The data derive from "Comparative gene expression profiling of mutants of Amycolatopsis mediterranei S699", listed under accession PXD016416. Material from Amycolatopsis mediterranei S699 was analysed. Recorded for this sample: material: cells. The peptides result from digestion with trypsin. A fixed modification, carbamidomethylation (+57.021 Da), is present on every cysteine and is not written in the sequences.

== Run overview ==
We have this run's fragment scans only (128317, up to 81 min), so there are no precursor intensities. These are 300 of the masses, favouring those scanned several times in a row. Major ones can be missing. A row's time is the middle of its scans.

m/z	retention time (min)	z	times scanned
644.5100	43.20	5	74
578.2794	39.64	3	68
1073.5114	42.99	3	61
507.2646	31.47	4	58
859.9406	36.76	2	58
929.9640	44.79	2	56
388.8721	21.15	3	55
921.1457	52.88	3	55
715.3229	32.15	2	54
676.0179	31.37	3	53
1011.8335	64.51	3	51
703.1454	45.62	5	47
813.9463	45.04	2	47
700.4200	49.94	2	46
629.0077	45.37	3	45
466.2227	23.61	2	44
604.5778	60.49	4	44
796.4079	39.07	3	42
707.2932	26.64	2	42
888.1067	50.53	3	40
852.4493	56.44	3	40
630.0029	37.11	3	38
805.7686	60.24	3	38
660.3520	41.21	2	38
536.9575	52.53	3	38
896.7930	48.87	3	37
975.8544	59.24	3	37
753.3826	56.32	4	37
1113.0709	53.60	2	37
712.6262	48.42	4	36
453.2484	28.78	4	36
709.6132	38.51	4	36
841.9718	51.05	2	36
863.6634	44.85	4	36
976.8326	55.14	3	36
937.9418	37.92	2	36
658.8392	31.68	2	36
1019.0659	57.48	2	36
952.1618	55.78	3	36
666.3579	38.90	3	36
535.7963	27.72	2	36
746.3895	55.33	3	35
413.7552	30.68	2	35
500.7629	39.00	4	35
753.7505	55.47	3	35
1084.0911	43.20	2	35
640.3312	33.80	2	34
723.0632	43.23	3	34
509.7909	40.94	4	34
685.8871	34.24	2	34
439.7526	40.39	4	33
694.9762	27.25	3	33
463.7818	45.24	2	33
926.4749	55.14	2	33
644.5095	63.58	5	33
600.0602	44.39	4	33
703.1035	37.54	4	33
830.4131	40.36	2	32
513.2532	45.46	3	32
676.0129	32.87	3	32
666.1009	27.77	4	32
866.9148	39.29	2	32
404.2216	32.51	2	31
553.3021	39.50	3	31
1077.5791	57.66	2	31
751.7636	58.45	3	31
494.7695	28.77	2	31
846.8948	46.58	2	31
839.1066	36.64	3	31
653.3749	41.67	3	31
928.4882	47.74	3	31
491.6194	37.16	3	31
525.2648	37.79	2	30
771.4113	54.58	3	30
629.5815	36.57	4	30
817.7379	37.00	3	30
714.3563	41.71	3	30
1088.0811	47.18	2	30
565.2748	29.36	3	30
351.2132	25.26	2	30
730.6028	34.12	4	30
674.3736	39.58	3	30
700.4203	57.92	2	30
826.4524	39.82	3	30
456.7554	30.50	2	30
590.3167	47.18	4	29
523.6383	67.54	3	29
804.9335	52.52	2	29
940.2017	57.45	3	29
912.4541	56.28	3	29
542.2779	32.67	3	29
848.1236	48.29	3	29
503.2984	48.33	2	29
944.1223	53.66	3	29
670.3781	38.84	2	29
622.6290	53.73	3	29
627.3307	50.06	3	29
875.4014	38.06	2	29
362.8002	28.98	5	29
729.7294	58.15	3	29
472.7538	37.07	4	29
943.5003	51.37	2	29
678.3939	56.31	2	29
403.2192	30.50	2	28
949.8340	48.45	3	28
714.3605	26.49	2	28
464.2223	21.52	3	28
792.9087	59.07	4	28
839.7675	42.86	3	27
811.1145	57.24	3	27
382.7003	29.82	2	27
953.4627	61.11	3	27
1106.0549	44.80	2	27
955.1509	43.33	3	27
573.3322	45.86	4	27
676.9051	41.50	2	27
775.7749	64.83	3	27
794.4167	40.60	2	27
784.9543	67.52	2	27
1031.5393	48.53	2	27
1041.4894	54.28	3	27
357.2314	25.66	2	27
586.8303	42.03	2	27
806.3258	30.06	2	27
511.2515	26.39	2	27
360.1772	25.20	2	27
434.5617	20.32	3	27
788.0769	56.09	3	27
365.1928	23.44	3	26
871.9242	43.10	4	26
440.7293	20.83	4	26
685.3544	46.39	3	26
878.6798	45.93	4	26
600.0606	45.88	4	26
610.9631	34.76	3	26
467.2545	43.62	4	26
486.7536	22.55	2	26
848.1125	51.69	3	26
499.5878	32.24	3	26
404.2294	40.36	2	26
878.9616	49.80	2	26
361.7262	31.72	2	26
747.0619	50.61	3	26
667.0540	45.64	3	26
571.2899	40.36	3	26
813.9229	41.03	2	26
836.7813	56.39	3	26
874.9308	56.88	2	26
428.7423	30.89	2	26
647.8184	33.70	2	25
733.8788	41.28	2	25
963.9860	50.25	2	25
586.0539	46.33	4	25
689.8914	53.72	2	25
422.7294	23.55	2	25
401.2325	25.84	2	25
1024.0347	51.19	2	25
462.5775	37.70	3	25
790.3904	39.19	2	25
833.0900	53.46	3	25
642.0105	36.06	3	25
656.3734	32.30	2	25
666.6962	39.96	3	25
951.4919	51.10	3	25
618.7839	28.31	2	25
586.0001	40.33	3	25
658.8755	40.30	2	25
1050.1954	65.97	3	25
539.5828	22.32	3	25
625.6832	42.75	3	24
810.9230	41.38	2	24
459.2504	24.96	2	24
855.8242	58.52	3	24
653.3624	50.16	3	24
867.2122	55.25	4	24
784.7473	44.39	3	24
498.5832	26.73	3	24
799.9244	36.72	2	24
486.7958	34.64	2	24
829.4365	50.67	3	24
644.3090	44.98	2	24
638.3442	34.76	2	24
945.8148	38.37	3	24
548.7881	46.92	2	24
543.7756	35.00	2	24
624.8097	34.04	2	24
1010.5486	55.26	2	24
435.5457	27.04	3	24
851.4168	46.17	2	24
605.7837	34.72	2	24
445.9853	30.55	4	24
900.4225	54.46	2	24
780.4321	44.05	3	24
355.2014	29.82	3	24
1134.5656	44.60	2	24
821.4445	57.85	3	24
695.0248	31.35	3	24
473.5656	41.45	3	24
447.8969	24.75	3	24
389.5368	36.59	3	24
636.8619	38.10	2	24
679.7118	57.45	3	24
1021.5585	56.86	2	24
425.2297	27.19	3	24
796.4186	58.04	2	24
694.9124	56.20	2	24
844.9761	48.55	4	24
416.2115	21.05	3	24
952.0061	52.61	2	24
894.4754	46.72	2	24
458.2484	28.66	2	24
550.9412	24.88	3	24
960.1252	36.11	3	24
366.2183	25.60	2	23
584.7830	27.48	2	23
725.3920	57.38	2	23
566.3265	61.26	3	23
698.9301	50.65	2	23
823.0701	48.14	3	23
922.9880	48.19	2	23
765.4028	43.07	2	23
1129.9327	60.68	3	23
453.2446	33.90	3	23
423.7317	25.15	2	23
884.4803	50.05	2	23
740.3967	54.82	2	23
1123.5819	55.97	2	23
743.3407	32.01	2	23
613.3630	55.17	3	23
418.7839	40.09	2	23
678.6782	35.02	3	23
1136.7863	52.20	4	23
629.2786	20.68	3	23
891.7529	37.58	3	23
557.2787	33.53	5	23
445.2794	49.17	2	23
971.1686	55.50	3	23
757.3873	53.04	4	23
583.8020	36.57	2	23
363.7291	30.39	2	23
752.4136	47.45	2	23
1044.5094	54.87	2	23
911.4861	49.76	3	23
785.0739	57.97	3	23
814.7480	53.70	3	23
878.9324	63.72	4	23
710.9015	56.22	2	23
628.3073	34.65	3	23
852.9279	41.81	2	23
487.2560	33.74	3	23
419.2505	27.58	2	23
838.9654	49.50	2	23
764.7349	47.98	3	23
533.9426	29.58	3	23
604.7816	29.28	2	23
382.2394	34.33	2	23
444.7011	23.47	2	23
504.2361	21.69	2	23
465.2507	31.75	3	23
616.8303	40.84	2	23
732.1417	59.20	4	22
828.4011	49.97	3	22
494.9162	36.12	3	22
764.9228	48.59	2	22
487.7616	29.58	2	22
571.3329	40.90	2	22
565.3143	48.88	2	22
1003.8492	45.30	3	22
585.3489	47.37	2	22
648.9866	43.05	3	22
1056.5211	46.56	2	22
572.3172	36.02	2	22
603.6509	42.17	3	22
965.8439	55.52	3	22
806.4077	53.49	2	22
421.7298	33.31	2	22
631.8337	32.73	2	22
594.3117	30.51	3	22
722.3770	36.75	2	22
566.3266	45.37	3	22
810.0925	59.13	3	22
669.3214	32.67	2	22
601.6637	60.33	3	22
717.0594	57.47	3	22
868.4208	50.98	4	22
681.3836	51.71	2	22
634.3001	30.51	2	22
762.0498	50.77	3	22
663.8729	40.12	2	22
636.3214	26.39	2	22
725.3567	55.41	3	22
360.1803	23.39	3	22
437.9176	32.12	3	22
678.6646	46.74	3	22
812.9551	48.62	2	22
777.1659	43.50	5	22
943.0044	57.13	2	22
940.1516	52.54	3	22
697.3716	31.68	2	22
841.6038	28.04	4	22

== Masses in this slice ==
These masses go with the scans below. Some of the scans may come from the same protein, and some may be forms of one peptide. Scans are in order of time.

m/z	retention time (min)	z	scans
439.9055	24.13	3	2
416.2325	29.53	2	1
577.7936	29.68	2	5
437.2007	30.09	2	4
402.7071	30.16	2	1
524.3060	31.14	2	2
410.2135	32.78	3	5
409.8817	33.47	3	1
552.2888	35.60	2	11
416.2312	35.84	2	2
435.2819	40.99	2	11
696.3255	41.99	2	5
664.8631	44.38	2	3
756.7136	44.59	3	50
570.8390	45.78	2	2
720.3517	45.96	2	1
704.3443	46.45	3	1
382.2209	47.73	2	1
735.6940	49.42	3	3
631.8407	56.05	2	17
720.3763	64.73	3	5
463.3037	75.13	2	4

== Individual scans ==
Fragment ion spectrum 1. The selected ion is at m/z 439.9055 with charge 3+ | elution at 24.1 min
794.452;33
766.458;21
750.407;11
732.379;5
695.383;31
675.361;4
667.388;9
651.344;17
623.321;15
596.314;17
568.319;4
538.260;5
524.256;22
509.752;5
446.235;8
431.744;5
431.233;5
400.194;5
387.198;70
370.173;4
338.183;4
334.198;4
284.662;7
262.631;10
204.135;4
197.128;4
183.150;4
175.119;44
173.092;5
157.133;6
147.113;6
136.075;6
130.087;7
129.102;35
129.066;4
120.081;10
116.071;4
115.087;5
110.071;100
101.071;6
Ion assignments: 175.119 -> y(1) +R, 387.198 -> y(3) +PD, 524.256 -> y(4) +H, 262.631 -> y(4)++, 623.321 -> y(5) +V, 129.066 -> b(2) +AG, 400.194 -> b(4) +DR, 596.314 -> b(6) +PV, 695.383 -> b(7) +V, 794.452 -> b(8) +V, 370.173 -> y(3)-NH3, 101.071 -> a(2), 568.319 -> a(6), 667.388 -> a(7), 766.458 -> a(8), 197.128 -> internal-PV, 110.071 -> H immonium
Possible identities: {"AGDRPVVVHPDR": "confident"}
From: Diaminopimelate epimerase (dapF, A0A9R0NUL5)

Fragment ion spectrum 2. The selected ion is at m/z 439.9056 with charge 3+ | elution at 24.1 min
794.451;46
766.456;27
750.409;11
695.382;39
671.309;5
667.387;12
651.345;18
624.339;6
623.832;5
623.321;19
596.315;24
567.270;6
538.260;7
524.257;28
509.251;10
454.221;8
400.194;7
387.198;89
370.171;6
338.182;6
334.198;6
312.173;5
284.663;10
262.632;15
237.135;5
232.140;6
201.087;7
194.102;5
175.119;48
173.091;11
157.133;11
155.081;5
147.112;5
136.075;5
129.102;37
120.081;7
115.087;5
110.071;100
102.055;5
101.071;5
The same precursor as scan 1 and at about the same time. Shared peaks include scan 1's b(6), b(7), b(8), y(1), y(3), y(4), y(4)++ and y(5).
Ion assignments: 175.119 -> y(1) +R, 387.198 -> y(3) +PD, 194.102 -> y(3)++, 524.257 -> y(4) +H, 262.632 -> y(4)++, 623.321 -> y(5) +V, 623.832 -> y(11)++, 400.194 -> b(4), 596.315 -> b(6) +PV, 695.382 -> b(7) +V, 794.451 -> b(8) +V, 370.171 -> y(3)-NH3, 101.071 -> a(2), 667.387 -> a(7), 766.456 -> a(8), 237.135 -> internal-VH, 110.071 -> H immonium, 624.339 -> y(11)++ isotope
Possible identities: {"AGDRPVVVHPDR": "confident"}
From: Diaminopimelate epimerase (dapF, A0A9R0NUL5)

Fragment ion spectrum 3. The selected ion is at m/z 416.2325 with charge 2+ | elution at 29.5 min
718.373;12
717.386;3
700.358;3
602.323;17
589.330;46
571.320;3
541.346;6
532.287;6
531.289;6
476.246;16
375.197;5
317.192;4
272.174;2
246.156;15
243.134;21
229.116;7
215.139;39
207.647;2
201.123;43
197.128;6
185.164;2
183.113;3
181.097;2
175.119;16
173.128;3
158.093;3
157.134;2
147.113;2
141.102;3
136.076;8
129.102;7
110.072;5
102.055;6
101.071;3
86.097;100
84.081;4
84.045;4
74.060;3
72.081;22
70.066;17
Ion assignments: 175.119 -> y(1) +R, 246.156 -> y(2) +A, 375.197 -> y(3) +E, 476.246 -> y(4) +T, 589.330 -> y(5) +L, 718.373 -> y(6) +E, 243.134 -> b(2) +LE, 158.093 -> y(1)-NH3, 571.320 -> y(5)-H2O, 700.358 -> y(6)-H2O, 215.139 -> a(2), 74.060 -> T immonium, 84.045 -> E-H2O immonium, 86.097 -> L/I immonium, 102.055 -> E immonium
Possible identities: {"LELTEAR": "confident"}
From: Diaminopimelate epimerase (dapF, A0A9R0NUL5)

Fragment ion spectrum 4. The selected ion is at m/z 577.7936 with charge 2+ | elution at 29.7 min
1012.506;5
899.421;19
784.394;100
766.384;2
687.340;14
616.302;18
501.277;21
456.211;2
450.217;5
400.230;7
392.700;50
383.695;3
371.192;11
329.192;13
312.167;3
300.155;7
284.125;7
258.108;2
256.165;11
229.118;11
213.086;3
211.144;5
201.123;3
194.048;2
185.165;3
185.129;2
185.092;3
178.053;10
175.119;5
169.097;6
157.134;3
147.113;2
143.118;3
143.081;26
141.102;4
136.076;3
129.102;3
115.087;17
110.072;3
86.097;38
Ion assignments: 175.119 -> y(1) +R, 329.192 -> y(3) +PG, 400.230 -> y(4) +A, 501.277 -> y(5) +T, 616.302 -> y(6) +D, 687.340 -> y(7) +A, 784.394 -> y(8) +P, 392.700 -> y(8)++, 899.421 -> y(9) +D, 450.217 -> y(9)++, 1012.506 -> y(10) +L, 143.081 -> b(2) +AA, 256.165 -> b(3) +L, 371.192 -> b(4) +D, 312.167 -> y(3)-NH3, 766.384 -> y(8)-H2O, 383.695 -> y(8)-H2O++, 115.087 -> a(2), 141.102 -> internal-PA-CO, 157.134 -> internal-AL-CO, 169.097 -> internal-PA, 185.092 -> internal-DP-CO, 185.129 -> internal-AL, 201.123 -> internal-LD-CO, 213.086 -> internal-DP, 229.118 -> internal-LD, 284.125 -> internal-DPA, 300.155 -> internal-ALD, 456.211 -> internal-PADTA, 86.097 -> L/I immonium
Possible identities: {"AALDPADTAPGR": "confident"}
From: TetR family transcriptional regulator (RAM_17370, A0A9R0NWJ6)

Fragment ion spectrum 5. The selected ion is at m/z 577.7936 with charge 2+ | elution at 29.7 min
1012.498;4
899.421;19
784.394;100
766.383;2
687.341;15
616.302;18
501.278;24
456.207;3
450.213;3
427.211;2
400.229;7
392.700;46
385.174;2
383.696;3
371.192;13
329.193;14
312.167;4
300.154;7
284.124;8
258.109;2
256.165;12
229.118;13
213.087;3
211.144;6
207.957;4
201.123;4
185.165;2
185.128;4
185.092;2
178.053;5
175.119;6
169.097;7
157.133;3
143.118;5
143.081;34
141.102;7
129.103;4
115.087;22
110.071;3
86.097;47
The same precursor as scan 4 and at about the same time. The peaks in common include scan 4's y(5), y(6), y(7), y(8), y(8)++, y(9), y(9)++ and y(10).
Ion assignments: 175.119 -> y(1) +R, 329.193 -> y(3) +PG, 400.229 -> y(4) +A, 501.278 -> y(5) +T, 616.302 -> y(6) +D, 687.341 -> y(7) +A, 784.394 -> y(8) +P, 392.700 -> y(8)++, 899.421 -> y(9) +D, 450.213 -> y(9)++, 1012.498 -> y(10) +L, 143.081 -> b(2) +AA, 256.165 -> b(3) +L, 371.192 -> b(4) +D, 312.167 -> y(3)-NH3, 766.383 -> y(8)-H2O, 383.696 -> y(8)-H2O++, 115.087 -> a(2), 141.102 -> internal-PA-CO, 157.133 -> internal-AL-CO, 169.097 -> internal-PA, 185.092 -> internal-DP-CO, 185.128 -> internal-AL, 201.123 -> internal-LD-CO, 213.087 -> internal-DP, 229.118 -> internal-LD, 284.124 -> internal-DPA, 300.154 -> internal-ALD, 385.174 -> internal-PADT, 456.207 -> internal-PADTA, 86.097 -> L/I immonium
Possible identities: {"AALDPADTAPGR": "confident"}
From: TetR family transcriptional regulator (RAM_17370, A0A9R0NWJ6)

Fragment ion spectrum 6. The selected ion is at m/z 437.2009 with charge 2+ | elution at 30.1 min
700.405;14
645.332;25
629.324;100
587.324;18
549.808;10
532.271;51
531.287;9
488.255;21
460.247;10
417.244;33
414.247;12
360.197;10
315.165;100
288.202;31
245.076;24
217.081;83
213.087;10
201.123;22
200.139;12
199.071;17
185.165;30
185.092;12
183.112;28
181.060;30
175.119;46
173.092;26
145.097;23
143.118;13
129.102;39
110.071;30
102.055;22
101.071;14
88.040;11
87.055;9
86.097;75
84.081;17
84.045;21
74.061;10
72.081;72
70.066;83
Ion assignments: 175.119 -> y(1) +R, 288.202 -> y(2) +L, 417.244 -> y(3) +E, 532.271 -> y(4) +D, 629.324 -> y(5) +P, 315.165 -> y(5)++, 245.076 -> b(2) +DE, 88.040 -> a(1), 217.081 -> a(2), 185.092 -> internal-PD-CO, 213.087 -> internal-PD, 70.066 -> P immonium, 84.045 -> E-H2O immonium, 86.097 -> L/I immonium, 102.055 -> E immonium
Possible identities: {"DEPDELR": "fairly confident"}
From: YbjN domain-containing protein (RAM_41755, A0A9R0P5P5)

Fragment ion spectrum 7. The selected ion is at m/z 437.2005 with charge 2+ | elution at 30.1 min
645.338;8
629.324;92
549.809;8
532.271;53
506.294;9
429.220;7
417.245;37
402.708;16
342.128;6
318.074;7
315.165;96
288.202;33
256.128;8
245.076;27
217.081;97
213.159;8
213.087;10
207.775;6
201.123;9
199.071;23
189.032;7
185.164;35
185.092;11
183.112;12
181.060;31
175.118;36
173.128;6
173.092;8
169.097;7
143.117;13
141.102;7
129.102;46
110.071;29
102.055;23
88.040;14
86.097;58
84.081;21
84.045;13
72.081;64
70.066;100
The same precursor as scan 6 and at about the same time. Recurring here: that scan's b(2), y(1), y(2), y(3), y(4), y(5) and y(5)++.
Ion assignments: 175.118 -> y(1) +R, 288.202 -> y(2) +L, 417.245 -> y(3) +E, 532.271 -> y(4) +D, 629.324 -> y(5) +P, 315.165 -> y(5)++, 245.076 -> b(2) +DE, 342.128 -> b(3) +P, 88.040 -> a(1), 217.081 -> a(2), 185.092 -> internal-PD-CO, 213.087 -> internal-PD, 70.066 -> P immonium, 84.045 -> E-H2O immonium, 86.097 -> L/I immonium, 102.055 -> E immonium
Possible identities: {"DEPDELR": "fairly confident"}
From: YbjN domain-containing protein (RAM_41755, A0A9R0P5P5)

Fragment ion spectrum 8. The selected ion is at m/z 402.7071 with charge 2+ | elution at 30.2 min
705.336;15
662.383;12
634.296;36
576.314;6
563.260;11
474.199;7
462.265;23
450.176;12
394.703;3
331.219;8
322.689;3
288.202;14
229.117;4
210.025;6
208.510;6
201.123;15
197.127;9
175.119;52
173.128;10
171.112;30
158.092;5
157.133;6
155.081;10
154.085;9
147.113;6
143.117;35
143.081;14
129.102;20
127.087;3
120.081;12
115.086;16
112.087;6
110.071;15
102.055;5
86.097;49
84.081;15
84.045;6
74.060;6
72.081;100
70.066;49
Ion assignments: 175.119 -> y(1) +R, 450.176 -> y(3) +CD, 563.260 -> y(4) +L, 634.296 -> y(5) +A, 705.336 -> y(6) +A, 171.112 -> b(2) +VA, 158.092 -> y(1)-NH3, 143.117 -> a(2), 115.086 -> internal-AA-CO, 143.081 -> internal-AA, 72.081 -> V immonium, 86.097 -> L/I immonium, 112.087 -> R-NH3 immonium
Possible identities: {"VAALCDR": "confident"}
From: Diaminopimelate epimerase (dapF, A0A9R0NUL5)

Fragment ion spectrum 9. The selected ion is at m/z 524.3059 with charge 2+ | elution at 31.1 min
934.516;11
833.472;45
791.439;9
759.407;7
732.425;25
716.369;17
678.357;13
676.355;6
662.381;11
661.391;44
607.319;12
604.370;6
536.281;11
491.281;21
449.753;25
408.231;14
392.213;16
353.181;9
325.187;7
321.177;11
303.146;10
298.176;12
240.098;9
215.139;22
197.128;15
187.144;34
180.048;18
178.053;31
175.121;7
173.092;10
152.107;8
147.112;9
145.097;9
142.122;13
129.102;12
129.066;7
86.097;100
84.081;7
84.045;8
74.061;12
Ion assignments: 147.112 -> y(1) +K, 321.177 -> y(3) +SS, 392.213 -> y(4) +A, 491.281 -> y(5) +V, 604.370 -> y(6) +I, 661.391 -> y(7) +G, 732.425 -> y(8) +A, 833.472 -> y(9) +T, 934.516 -> y(10) +T, 215.139 -> b(2) +LT, 129.102 -> y(1)-H2O, 408.231 -> y(9)-H2O++, 197.128 -> b(2)-H2O, 298.176 -> b(3)-H2O, 187.144 -> a(2), 129.066 -> internal-AG, 145.097 -> internal-TA-CO, 173.092 -> internal-TA, 74.061 -> T immonium, 84.081 -> K-NH3 immonium, 86.097 -> L/I immonium
Possible identities: {"LTTAGIVASSK": "confident"}
From: Endolytic murein transglycosylase (mltG, A0A9R0U810)

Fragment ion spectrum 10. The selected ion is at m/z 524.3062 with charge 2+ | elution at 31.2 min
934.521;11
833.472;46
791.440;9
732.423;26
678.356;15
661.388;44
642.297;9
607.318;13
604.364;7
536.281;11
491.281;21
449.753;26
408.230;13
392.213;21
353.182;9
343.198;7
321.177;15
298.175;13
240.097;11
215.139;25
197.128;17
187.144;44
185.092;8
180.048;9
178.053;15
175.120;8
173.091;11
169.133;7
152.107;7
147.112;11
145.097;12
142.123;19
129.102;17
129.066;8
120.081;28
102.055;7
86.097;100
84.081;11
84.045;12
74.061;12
The same precursor as scan 9 and at about the same time. Recurring here: scan 9's y(3), y(4), y(5), y(6), y(7), y(8), y(9) and y(10).
Ion assignments: 147.112 -> y(1) +K, 321.177 -> y(3) +SS, 392.213 -> y(4) +A, 491.281 -> y(5) +V, 604.364 -> y(6) +I, 661.388 -> y(7) +G, 732.423 -> y(8) +A, 833.472 -> y(9) +T, 934.521 -> y(10) +T, 215.139 -> b(2) +LT, 129.102 -> y(1)-H2O, 408.230 -> y(9)-H2O++, 197.128 -> b(2)-H2O, 298.175 -> b(3)-H2O, 187.144 -> a(2), 129.066 -> internal-AG, 145.097 -> internal-TA-CO, 173.091 -> internal-TA, 343.198 -> internal-TAGI, 74.061 -> T immonium, 84.081 -> K-NH3 immonium, 86.097 -> L/I immonium
Possible identities: {"LTTAGIVASSK": "confident"}
From: Endolytic murein transglycosylase (mltG, A0A9R0U810)

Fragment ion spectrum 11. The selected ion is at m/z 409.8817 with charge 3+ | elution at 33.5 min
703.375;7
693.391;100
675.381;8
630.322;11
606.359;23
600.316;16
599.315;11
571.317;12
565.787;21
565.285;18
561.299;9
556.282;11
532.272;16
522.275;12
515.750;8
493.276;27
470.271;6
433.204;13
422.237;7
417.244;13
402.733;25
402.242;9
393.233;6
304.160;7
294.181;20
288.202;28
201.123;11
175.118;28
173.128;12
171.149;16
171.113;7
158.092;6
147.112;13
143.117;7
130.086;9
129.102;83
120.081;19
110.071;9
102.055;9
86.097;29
Relative to scan 6, this peptide measures about 354.24 Da heavier. The peaks in common include scan 6's y(1), y(2), y(3) and y(4). Shifted by that mass: that scan's b(2) to 599.315 (b(5) here).
Ion assignments: 175.118 -> y(1) +R, 288.202 -> y(2) +L, 417.244 -> y(3) +E, 532.272 -> y(4) +D, 470.271 -> b(4), 599.315 -> b(5) +E, 158.092 -> y(1)-NH3, 171.149 -> a(2), 571.317 -> a(5), 86.097 -> L/I immonium, 102.055 -> E immonium
Possible identities: {"VVRDEPDELR": "confident"}
From: YbjN domain-containing protein (RAM_41755, A0A9R0P5P5)

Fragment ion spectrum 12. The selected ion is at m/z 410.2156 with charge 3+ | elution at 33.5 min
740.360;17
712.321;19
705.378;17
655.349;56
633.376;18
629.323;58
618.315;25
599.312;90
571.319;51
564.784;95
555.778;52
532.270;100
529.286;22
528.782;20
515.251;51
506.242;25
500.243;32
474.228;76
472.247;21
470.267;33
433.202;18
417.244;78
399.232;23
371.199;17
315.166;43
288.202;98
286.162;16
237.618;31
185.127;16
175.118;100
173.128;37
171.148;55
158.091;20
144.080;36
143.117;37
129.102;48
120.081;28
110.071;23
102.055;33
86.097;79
Ion assignments: 175.118 -> y(1) +R, 288.202 -> y(2) +L, 417.244 -> y(3) +E, 532.270 -> y(4) +D, 629.323 -> y(5) +P, 315.166 -> y(5)++, 515.251 -> y(8)++ +RDE, 564.784 -> y(9)++ +V, 470.267 -> b(4), 599.312 -> b(5) +E, 158.091 -> y(1)-NH3, 399.232 -> y(3)-H2O, 740.360 -> y(6)-H2O, 506.242 -> y(8)-H2O++, 555.778 -> y(9)-H2O++, 171.148 -> a(2), 571.319 -> a(5), 371.199 -> internal-VRD, 500.243 -> internal-VRDE, 86.097 -> L/I immonium, 102.055 -> E immonium
Possible identities: {"VVRDEPDELR isolated at M+1": "confident"}
From: YbjN domain-containing protein (RAM_41755, A0A9R0P5P5)

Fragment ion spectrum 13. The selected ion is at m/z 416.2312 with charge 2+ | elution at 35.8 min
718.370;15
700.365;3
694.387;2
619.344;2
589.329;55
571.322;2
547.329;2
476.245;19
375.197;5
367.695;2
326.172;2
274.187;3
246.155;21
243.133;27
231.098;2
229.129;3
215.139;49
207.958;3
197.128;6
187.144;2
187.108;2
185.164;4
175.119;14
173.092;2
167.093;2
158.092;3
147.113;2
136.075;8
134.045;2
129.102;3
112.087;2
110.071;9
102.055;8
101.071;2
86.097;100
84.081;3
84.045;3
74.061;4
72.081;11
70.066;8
Same precursor as scan 3, but 6 min later. Recurring here: that scan's b(2), y(1), y(2), y(3), y(4), y(5) and y(6).
Ion assignments: 175.119 -> y(1) +R, 246.155 -> y(2) +A, 375.197 -> y(3) +E, 476.245 -> y(4) +T, 589.329 -> y(5) +L, 718.370 -> y(6) +E, 243.133 -> b(2) +LE, 158.092 -> y(1)-NH3, 229.129 -> y(2)-NH3, 571.322 -> y(5)-H2O, 700.365 -> y(6)-H2O, 215.139 -> a(2), 231.098 -> internal-TE, 74.061 -> T immonium, 84.045 -> E-H2O immonium, 86.097 -> L/I immonium, 102.055 -> E immonium, 112.087 -> R-NH3 immonium
Possible identities: {"LELTEAR": "confident"}
From: Diaminopimelate epimerase (dapF, A0A9R0NUL5)

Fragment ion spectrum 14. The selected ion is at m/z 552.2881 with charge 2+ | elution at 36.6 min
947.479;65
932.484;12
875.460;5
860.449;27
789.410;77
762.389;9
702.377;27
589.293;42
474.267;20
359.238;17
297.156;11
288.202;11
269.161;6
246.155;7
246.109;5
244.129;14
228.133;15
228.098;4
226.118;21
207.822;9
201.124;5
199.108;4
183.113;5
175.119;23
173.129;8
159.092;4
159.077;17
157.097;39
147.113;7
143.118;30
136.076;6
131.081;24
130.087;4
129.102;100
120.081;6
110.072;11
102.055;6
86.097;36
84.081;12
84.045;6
Ion assignments: 175.119 -> y(1) +R, 246.155 -> y(2) +A, 359.238 -> y(3) +I, 474.267 -> y(4) +D, 589.293 -> y(5) +D, 702.377 -> y(6) +L, 789.410 -> y(7) +S, 860.449 -> y(8) +A, 947.479 -> y(9) +S, 157.097 -> b(2) +GV, 244.129 -> b(3) +S, 226.118 -> b(3)-H2O, 297.156 -> b(4)-H2O, 129.102 -> a(2), 131.081 -> internal-SA-CO, 159.077 -> internal-SA, 173.129 -> internal-SL-CO, 183.113 -> internal-SL-H2O, 201.124 -> internal-SL, 228.098 -> internal-SAS-H2O, 246.109 -> internal-SAS, 86.097 -> L/I immonium
Possible identities: {"GVSASLDDIAR": "confident"}
From: TetR family transcriptional regulator (RAM_17370, A0A9R0NWJ6)

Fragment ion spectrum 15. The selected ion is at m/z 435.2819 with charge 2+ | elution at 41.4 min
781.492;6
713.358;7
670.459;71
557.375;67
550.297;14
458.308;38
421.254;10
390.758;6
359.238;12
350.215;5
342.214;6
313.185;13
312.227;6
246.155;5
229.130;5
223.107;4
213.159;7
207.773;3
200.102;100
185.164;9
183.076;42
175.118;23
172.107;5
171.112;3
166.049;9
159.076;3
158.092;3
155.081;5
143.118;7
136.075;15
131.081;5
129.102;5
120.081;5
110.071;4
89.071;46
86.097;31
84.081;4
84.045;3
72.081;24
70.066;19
Ion assignments: 175.118 -> y(1) +R, 246.155 -> y(2) +A, 359.238 -> y(3) +I, 458.308 -> y(4) +V, 557.375 -> y(5) +V, 670.459 -> y(6) +I, 200.102 -> b(2) +AQ, 313.185 -> b(3) +I, 158.092 -> y(1)-NH3, 229.130 -> y(2)-NH3, 342.214 -> y(3)-NH3, 781.492 -> y(7)-NH3, 183.076 -> b(2)-NH3, 172.107 -> a(2), 185.164 -> internal-IV-CO, 213.159 -> internal-IV, 312.227 -> internal-IVV, 72.081 -> V immonium, 84.045 -> Q-NH3 immonium, 86.097 -> L/I immonium
Possible identities: {"AQIVVIAR": "fairly confident"}
From: YbjN domain-containing protein (RAM_41755, A0A9R0P5P5)

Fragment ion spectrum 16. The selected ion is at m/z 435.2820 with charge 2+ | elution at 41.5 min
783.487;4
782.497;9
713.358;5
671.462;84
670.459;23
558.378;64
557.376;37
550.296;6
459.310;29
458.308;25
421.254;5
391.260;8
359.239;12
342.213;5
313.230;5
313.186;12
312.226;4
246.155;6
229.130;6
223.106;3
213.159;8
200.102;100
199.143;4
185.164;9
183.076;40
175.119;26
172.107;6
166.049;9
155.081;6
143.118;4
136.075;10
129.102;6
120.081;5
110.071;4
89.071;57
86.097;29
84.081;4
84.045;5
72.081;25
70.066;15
Same precursor as scan 15 and at about the same time. Shared peaks include scan 15's b(2), b(3), y(1), y(2), y(3), y(4), y(5) and y(6).
Ion assignments: 175.119 -> y(1) +R, 246.155 -> y(2) +A, 359.239 -> y(3) +I, 458.308 -> y(4) +V, 557.376 -> y(5) +V, 670.459 -> y(6) +I, 200.102 -> b(2) +AQ, 313.186 -> b(3) +I, 229.130 -> y(2)-NH3, 342.213 -> y(3)-NH3, 183.076 -> b(2)-NH3, 172.107 -> a(2), 185.164 -> internal-IV-CO, 199.143 -> internal-VV, 213.159 -> internal-IV, 312.226 -> internal-IVV, 72.081 -> V immonium, 84.045 -> Q-NH3 immonium, 86.097 -> L/I immonium
Possible identities: {"AQIVVIAR": "fairly confident"}
From: YbjN domain-containing protein (RAM_41755, A0A9R0P5P5)

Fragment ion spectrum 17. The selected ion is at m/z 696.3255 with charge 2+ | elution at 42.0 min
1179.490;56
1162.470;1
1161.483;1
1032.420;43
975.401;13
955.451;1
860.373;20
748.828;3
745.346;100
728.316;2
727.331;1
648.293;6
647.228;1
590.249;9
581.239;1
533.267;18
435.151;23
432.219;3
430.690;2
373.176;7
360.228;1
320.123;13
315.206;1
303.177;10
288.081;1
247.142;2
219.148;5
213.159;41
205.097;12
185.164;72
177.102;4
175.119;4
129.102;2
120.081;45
Ion assignments: 175.119 -> y(1) +R, 303.177 -> y(2) +Q, 432.219 -> y(3) +E, 533.267 -> y(4) +T, 648.293 -> y(5) +D, 745.346 -> y(6) +P, 373.176 -> y(6)++, 860.373 -> y(7) +D, 430.690 -> y(7)++, 975.401 -> y(8) +D, 1032.420 -> y(9) +G, 1179.490 -> y(10) +F, 590.249 -> y(10)++, 213.159 -> b(2) +LV, 360.228 -> b(3) +F, 727.331 -> y(6)-H2O, 728.316 -> y(6)-NH3, 1161.483 -> y(10)-H2O, 1162.470 -> y(10)-NH3, 581.239 -> y(10)-H2O++, 185.164 -> a(2), 177.102 -> internal-FG-CO, 205.097 -> internal-FG, 219.148 -> internal-VF-CO, 247.142 -> internal-VF, 288.081 -> internal-GDD, 320.123 -> internal-FGD, 435.151 -> internal-FGDD, 120.081 -> F immonium
Possible identities: {"LVFGDDPDTEQR": "confident"}
From: YbjN domain-containing protein (RAM_41755, A0A9R0P5P5)

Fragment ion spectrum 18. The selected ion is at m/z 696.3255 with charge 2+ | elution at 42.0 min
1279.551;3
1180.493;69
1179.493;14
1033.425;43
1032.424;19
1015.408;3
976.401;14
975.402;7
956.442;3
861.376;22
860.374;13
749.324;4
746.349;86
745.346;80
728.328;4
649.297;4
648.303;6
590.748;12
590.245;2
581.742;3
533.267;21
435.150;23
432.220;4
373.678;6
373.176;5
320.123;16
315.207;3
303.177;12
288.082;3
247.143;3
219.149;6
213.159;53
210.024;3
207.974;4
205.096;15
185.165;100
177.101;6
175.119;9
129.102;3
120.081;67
Same precursor as scan 17 and at about the same time. Recurring here: scan 17's y(4), y(6), y(6)++, y(7), y(8), y(9), y(10) and y(10)++.
Ion assignments: 175.119 -> y(1) +R, 303.177 -> y(2) +Q, 432.220 -> y(3) +E, 533.267 -> y(4) +T, 745.346 -> y(6) +PD, 373.176 -> y(6)++, 860.374 -> y(7) +D, 975.402 -> y(8) +D, 1032.424 -> y(9) +G, 1179.493 -> y(10) +F, 590.245 -> y(10)++, 213.159 -> b(2) +LV, 728.328 -> y(6)-NH3, 1015.408 -> y(9)-NH3, 581.742 -> y(10)-NH3++, 185.165 -> a(2), 177.101 -> internal-FG-CO, 205.096 -> internal-FG, 219.149 -> internal-VF-CO, 247.143 -> internal-VF, 288.082 -> internal-GDD, 320.123 -> internal-FGD, 435.150 -> internal-FGDD, 120.081 -> F immonium
Possible identities: {"LVFGDDPDTEQR": "confident"}
From: YbjN domain-containing protein (RAM_41755, A0A9R0P5P5)

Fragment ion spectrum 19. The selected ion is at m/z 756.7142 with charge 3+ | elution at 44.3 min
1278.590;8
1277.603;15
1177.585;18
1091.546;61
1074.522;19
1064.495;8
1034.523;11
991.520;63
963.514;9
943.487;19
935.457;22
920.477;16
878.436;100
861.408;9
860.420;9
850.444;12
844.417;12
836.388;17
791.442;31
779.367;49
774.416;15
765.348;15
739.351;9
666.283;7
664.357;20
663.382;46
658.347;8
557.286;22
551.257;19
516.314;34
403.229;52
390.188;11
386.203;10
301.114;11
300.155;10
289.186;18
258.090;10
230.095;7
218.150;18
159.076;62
Ion assignments: -
Possible identities: no peptide assigned

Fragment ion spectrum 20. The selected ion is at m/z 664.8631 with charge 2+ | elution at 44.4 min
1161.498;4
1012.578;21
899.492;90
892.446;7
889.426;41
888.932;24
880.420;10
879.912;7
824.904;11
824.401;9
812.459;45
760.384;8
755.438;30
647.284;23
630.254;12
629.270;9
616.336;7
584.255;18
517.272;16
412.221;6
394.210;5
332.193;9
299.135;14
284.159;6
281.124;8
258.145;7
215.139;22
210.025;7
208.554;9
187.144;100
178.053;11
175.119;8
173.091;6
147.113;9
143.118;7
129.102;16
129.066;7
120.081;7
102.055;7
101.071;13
Ion assignments: 175.119 -> y(1) +R, 755.438 -> y(7), 812.459 -> y(8) +G, 899.492 -> y(9) +S, 1012.578 -> y(10) +L, 129.066 -> b(2) +GA, 299.135 -> b(4)-H2O, 412.221 -> b(5)-H2O, 101.071 -> a(2), 258.145 -> internal-LSG, 102.055 -> E immonium
Possible identities: {"GASTLSGPAEIVAR": "fairly confident"}
From: Diaminopimelate epimerase (dapF, A0A9R0NUL5)

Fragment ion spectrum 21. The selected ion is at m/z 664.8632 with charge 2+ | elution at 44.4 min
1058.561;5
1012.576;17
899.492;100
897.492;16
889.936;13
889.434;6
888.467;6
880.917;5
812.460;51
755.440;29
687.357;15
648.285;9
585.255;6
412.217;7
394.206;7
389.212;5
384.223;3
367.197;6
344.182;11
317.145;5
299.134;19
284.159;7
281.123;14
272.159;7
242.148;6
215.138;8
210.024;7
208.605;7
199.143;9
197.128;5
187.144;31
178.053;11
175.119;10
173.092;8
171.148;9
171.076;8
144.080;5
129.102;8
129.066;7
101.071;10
Same precursor as scan 20 and at about the same time. The peaks in common include scan 20's b(2), y(1), y(7), y(8), y(9) and y(10).
Ion assignments: 175.119 -> y(1) +R, 755.440 -> y(7), 812.460 -> y(8) +G, 899.492 -> y(9) +S, 1012.576 -> y(10) +L, 129.066 -> b(2) +GA, 317.145 -> b(4) +ST, 299.134 -> b(4)-H2O, 412.217 -> b(5)-H2O, 101.071 -> a(2), 187.144 -> internal-TL-CO, 197.128 -> internal-TL-H2O, 215.138 -> internal-TL
Possible identities: {"GASTLSGPAEIVAR": "fairly confident"}
From: Diaminopimelate epimerase (dapF, A0A9R0NUL5)

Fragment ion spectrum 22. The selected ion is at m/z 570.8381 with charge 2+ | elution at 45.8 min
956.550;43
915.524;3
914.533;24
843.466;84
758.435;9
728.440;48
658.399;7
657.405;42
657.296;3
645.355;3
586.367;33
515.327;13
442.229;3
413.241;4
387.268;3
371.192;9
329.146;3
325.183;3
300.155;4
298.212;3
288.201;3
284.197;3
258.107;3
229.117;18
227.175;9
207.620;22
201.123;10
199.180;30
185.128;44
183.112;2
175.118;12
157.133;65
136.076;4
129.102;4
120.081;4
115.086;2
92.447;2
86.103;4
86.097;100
Ion assignments: 175.118 -> y(1) +R, 288.201 -> y(2) +I, 387.268 -> y(3) +V, 515.327 -> y(4) +Q, 586.367 -> y(5) +A, 657.405 -> y(6) +A, 728.440 -> y(7) +A, 843.466 -> y(8) +D, 956.550 -> y(9) +L, 185.128 -> b(2) +AL, 298.212 -> b(3) +L, 413.241 -> b(4) +D, 157.133 -> a(2), 199.180 -> internal-LL-CO, 201.123 -> internal-LD-CO, 227.175 -> internal-LL, 229.117 -> internal-LD, 258.107 -> internal-DAA, 300.155 -> internal-LDA, 329.146 -> internal-DAAA, 371.192 -> internal-LDAA, 86.097 -> L/I immonium
Possible identities: {"ALLDAAAQVIR": "confident"}
From: TetR family transcriptional regulator (RAM_17370, A0A9R0NWJ6)

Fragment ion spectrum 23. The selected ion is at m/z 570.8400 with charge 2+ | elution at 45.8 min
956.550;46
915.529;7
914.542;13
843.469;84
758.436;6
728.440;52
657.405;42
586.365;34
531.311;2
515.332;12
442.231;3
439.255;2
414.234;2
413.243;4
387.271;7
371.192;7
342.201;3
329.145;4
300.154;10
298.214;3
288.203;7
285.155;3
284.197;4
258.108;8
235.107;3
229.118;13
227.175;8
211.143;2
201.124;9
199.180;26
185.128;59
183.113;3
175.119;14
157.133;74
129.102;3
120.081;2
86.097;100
Same precursor as scan 22 and at about the same time. Shared peaks include scan 22's y(2), y(3), y(4), y(5), y(6), y(7), y(8) and y(9).
Ion assignments: 175.119 -> y(1) +R, 288.203 -> y(2) +I, 387.271 -> y(3) +V, 515.332 -> y(4) +Q, 586.365 -> y(5) +A, 657.405 -> y(6) +A, 728.440 -> y(7) +A, 843.469 -> y(8) +D, 956.550 -> y(9) +L, 185.128 -> b(2) +AL, 298.214 -> b(3) +L, 413.243 -> b(4) +D, 157.133 -> a(2), 199.180 -> internal-LL-CO, 201.124 -> internal-LD-CO, 227.175 -> internal-LL, 229.118 -> internal-LD, 258.108 -> internal-DAA, 300.154 -> internal-LDA, 329.145 -> internal-DAAA, 342.201 -> internal-LLD, 371.192 -> internal-LDAA, 86.097 -> L/I immonium
Possible identities: {"ALLDAAAQVIR": "confident"}
From: TetR family transcriptional regulator (RAM_17370, A0A9R0NWJ6)

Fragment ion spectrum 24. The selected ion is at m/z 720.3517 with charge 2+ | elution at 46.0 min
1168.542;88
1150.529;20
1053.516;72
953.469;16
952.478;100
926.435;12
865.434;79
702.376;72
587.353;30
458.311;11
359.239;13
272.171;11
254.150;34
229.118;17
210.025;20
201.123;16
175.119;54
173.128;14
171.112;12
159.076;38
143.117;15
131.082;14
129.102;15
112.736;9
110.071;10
Ion assignments: 175.119 -> y(1) +R, 359.239 -> y(3) +AI, 458.311 -> y(4) +V, 587.353 -> y(5) +E, 702.376 -> y(6) +D, 865.434 -> y(7) +Y, 952.478 -> y(8) +S, 1053.516 -> y(9) +T, 1168.542 -> y(10) +D, 159.076 -> b(2) +AS, 1150.529 -> y(10)-H2O, 254.150 -> b(3)-H2O, 131.082 -> a(2), 143.117 -> internal-VA-CO, 171.112 -> internal-VA, 173.128 -> internal-SL-CO, 201.123 -> internal-SL, 229.118 -> internal-LD
Possible identities: {"ASLDTSYDEVAIR": "confident"}
From: TetR family transcriptional regulator (RAM_17370, A0A9R0NWJ6)

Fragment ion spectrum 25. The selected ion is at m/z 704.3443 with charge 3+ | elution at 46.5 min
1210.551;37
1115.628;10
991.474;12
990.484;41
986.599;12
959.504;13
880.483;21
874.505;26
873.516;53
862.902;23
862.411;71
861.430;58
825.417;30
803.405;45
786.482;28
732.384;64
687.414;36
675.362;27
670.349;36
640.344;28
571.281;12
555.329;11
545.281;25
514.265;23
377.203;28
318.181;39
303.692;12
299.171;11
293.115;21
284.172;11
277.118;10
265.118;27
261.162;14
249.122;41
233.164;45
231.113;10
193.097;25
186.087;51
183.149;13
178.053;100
Ion assignments: -
Possible identities: unidentified
Several fragments fit a peptide of similar m/z: LFGAPPGYVGYEEGGQLTEK, charge 3, m/z 704.68; its peaks: 261.162 -> b(2), 318.181 -> b(3), 377.203 -> y(3), 640.344 -> b(7), 732.384 -> y(7), 803.405 -> b(8), 861.430 -> y(8), 959.504 -> b(10), 1210.551 -> y(11)

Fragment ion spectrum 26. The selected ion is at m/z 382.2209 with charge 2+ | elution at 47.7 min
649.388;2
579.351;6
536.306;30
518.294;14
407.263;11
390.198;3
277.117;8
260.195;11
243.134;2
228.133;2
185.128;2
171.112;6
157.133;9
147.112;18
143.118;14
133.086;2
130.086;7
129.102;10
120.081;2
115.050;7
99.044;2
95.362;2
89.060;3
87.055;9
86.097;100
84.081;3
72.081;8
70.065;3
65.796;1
Ion assignments: 147.112 -> y(1) +K, 260.195 -> y(2) +L, 407.263 -> y(3) +F, 536.306 -> y(4) +E, 649.388 -> y(5) +I, 115.050 -> b(2) +GG, 228.133 -> b(3) +I, 129.102 -> y(1)-H2O, 130.086 -> y(1)-NH3, 518.294 -> y(4)-H2O, 87.055 -> a(2), 143.118 -> internal-GI-CO, 171.112 -> internal-GI, 243.134 -> internal-IE, 277.117 -> internal-EF, 390.198 -> internal-IEF, 84.081 -> K-NH3 immonium, 86.097 -> L/I immonium, 120.081 -> F immonium
Possible identities: {"GGIEFLK": "confident"}
From: Diaminopimelate epimerase (dapF, A0A9R0NUL5)

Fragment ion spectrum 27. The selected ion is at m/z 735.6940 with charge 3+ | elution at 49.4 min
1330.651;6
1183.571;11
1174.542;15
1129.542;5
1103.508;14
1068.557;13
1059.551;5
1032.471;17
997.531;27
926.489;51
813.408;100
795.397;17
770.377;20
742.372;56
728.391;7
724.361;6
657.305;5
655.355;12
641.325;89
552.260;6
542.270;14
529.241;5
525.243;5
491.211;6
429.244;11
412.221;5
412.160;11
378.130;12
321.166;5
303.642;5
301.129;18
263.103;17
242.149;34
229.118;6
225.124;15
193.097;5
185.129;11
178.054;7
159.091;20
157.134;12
Ion assignments: -
Possible identities: none found

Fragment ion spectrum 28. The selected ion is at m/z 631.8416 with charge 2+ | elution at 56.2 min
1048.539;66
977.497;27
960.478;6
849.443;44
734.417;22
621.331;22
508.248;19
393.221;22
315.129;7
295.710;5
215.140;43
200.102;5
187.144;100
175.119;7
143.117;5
Ion assignments: 175.119 -> y(1) +R, 393.221 -> y(3) +AF, 508.248 -> y(4) +D, 621.331 -> y(5) +L, 734.417 -> y(6) +L, 849.443 -> y(7) +D, 977.497 -> y(8) +Q, 1048.539 -> y(9) +A, 215.140 -> b(2) +TL, 960.478 -> y(8)-NH3, 187.144 -> a(2), 200.102 -> internal-AQ, 315.129 -> internal-AQD
Possible identities: {"TLAQDLLDAFR": "confident"}
From: TetR family transcriptional regulator (RAM_17370, A0A9R0NWJ6)

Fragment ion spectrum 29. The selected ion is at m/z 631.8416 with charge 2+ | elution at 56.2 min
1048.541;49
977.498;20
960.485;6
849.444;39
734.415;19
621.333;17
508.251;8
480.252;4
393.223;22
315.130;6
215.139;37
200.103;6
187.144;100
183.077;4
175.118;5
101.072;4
The same precursor as scan 28 and at about the same time. Recurring here: that scan's y(1), y(3), y(4), y(5), y(6), y(7), y(8) and y(9).
Ion assignments: 175.118 -> y(1) +R, 393.223 -> y(3) +AF, 508.251 -> y(4) +D, 621.333 -> y(5) +L, 734.415 -> y(6) +L, 849.444 -> y(7) +D, 977.498 -> y(8) +Q, 1048.541 -> y(9) +A, 215.139 -> b(2) +TL, 960.485 -> y(8)-NH3, 480.252 -> y(8)-H2O++, 187.144 -> a(2), 200.103 -> internal-AQ, 315.130 -> internal-AQD, 101.072 -> Q immonium
Possible identities: {"TLAQDLLDAFR": "confident"}
From: TetR family transcriptional regulator (RAM_17370, A0A9R0NWJ6)

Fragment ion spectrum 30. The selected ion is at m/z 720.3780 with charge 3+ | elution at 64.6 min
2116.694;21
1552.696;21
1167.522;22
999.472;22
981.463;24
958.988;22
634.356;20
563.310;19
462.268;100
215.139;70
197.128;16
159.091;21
Ion assignments: 462.268 -> y(4), 563.310 -> y(5) +T, 634.356 -> y(6) +A, 958.988 -> y(16)++, 999.472 -> b(8), 981.463 -> b(8)-H2O, 1167.522 -> b(9)-H2O, 215.139 -> a(2), 159.091 -> W immonium
Possible identities: {"EILDQREDWVQIATPFAK": "fairly confident"}
From: YbjN domain-containing protein (RAM_41755, A0A9R0P5P5)

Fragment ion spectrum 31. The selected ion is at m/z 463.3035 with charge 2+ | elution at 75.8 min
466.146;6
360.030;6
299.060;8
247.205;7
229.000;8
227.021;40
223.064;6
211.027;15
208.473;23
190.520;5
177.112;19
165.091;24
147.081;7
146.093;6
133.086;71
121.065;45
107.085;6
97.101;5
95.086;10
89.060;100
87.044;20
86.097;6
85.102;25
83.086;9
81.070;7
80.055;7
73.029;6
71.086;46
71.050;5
Ion assignments: -
Possible identities: no peptide assigned

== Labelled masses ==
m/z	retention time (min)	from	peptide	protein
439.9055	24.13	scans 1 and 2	AGDRPVVVHPDR	dapF
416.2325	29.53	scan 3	LELTEAR	dapF
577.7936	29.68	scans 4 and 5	AALDPADTAPGR	TetR family transcriptional regulator (A0A9R0NWJ6)
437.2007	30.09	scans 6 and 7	DEPDELR	YbjN domain-containing protein (A0A9R0P5P5)
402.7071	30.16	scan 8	VAALCDR	dapF
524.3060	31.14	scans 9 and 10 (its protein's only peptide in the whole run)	LTTAGIVASSK	mltG (rests on one peptide)
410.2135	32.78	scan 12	VVRDEPDELR isolated at M+1	YbjN domain-containing protein (A0A9R0P5P5)
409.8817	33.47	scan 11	VVRDEPDELR	YbjN domain-containing protein (A0A9R0P5P5)
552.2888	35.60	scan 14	GVSASLDDIAR	TetR family transcriptional regulator (A0A9R0NWJ6)
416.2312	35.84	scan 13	LELTEAR	dapF
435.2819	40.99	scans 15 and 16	AQIVVIAR	YbjN domain-containing protein (A0A9R0P5P5)
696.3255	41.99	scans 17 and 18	LVFGDDPDTEQR	YbjN domain-containing protein (A0A9R0P5P5)
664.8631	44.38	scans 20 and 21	GASTLSGPAEIVAR	dapF
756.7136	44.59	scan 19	unlabelled	-
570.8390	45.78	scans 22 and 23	ALLDAAAQVIR	TetR family transcriptional regulator (A0A9R0NWJ6)
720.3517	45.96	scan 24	ASLDTSYDEVAIR	TetR family transcriptional regulator (A0A9R0NWJ6)
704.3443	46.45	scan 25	unlabelled	-
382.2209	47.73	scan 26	GGIEFLK	dapF
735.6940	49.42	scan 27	unlabelled	-
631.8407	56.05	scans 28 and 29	TLAQDLLDAFR	TetR family transcriptional regulator (A0A9R0NWJ6)
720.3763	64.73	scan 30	EILDQREDWVQIATPFAK	YbjN domain-containing protein (A0A9R0P5P5)
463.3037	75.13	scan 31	unlabelled	-

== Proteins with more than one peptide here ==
- Scans 1, 2, 3, 8, 13, 20, 21 and 26: 5 peptides of Diaminopimelate epimerase (dapF, A0A9R0NUL5). These scans cover residues 2-8, 26-39, 108-119 and 249-262 of its 275 residues.
- Scans 4, 5, 14, 22, 23, 24, 28 and 29: 5 peptides of TetR family transcriptional regulator (RAM_17370, A0A9R0NWJ6). These scans cover residues 15-25, 28-38, 60-70, 75-86 and 94-106 of its 184 residues.
- Scans 6, 7, 11, 12, 15, 16, 17, 18 and 30: 5 peptides of YbjN domain-containing protein (RAM_41755, A0A9R0P5P5). These scans cover residues 17-26 and 29-66 of its 135 residues.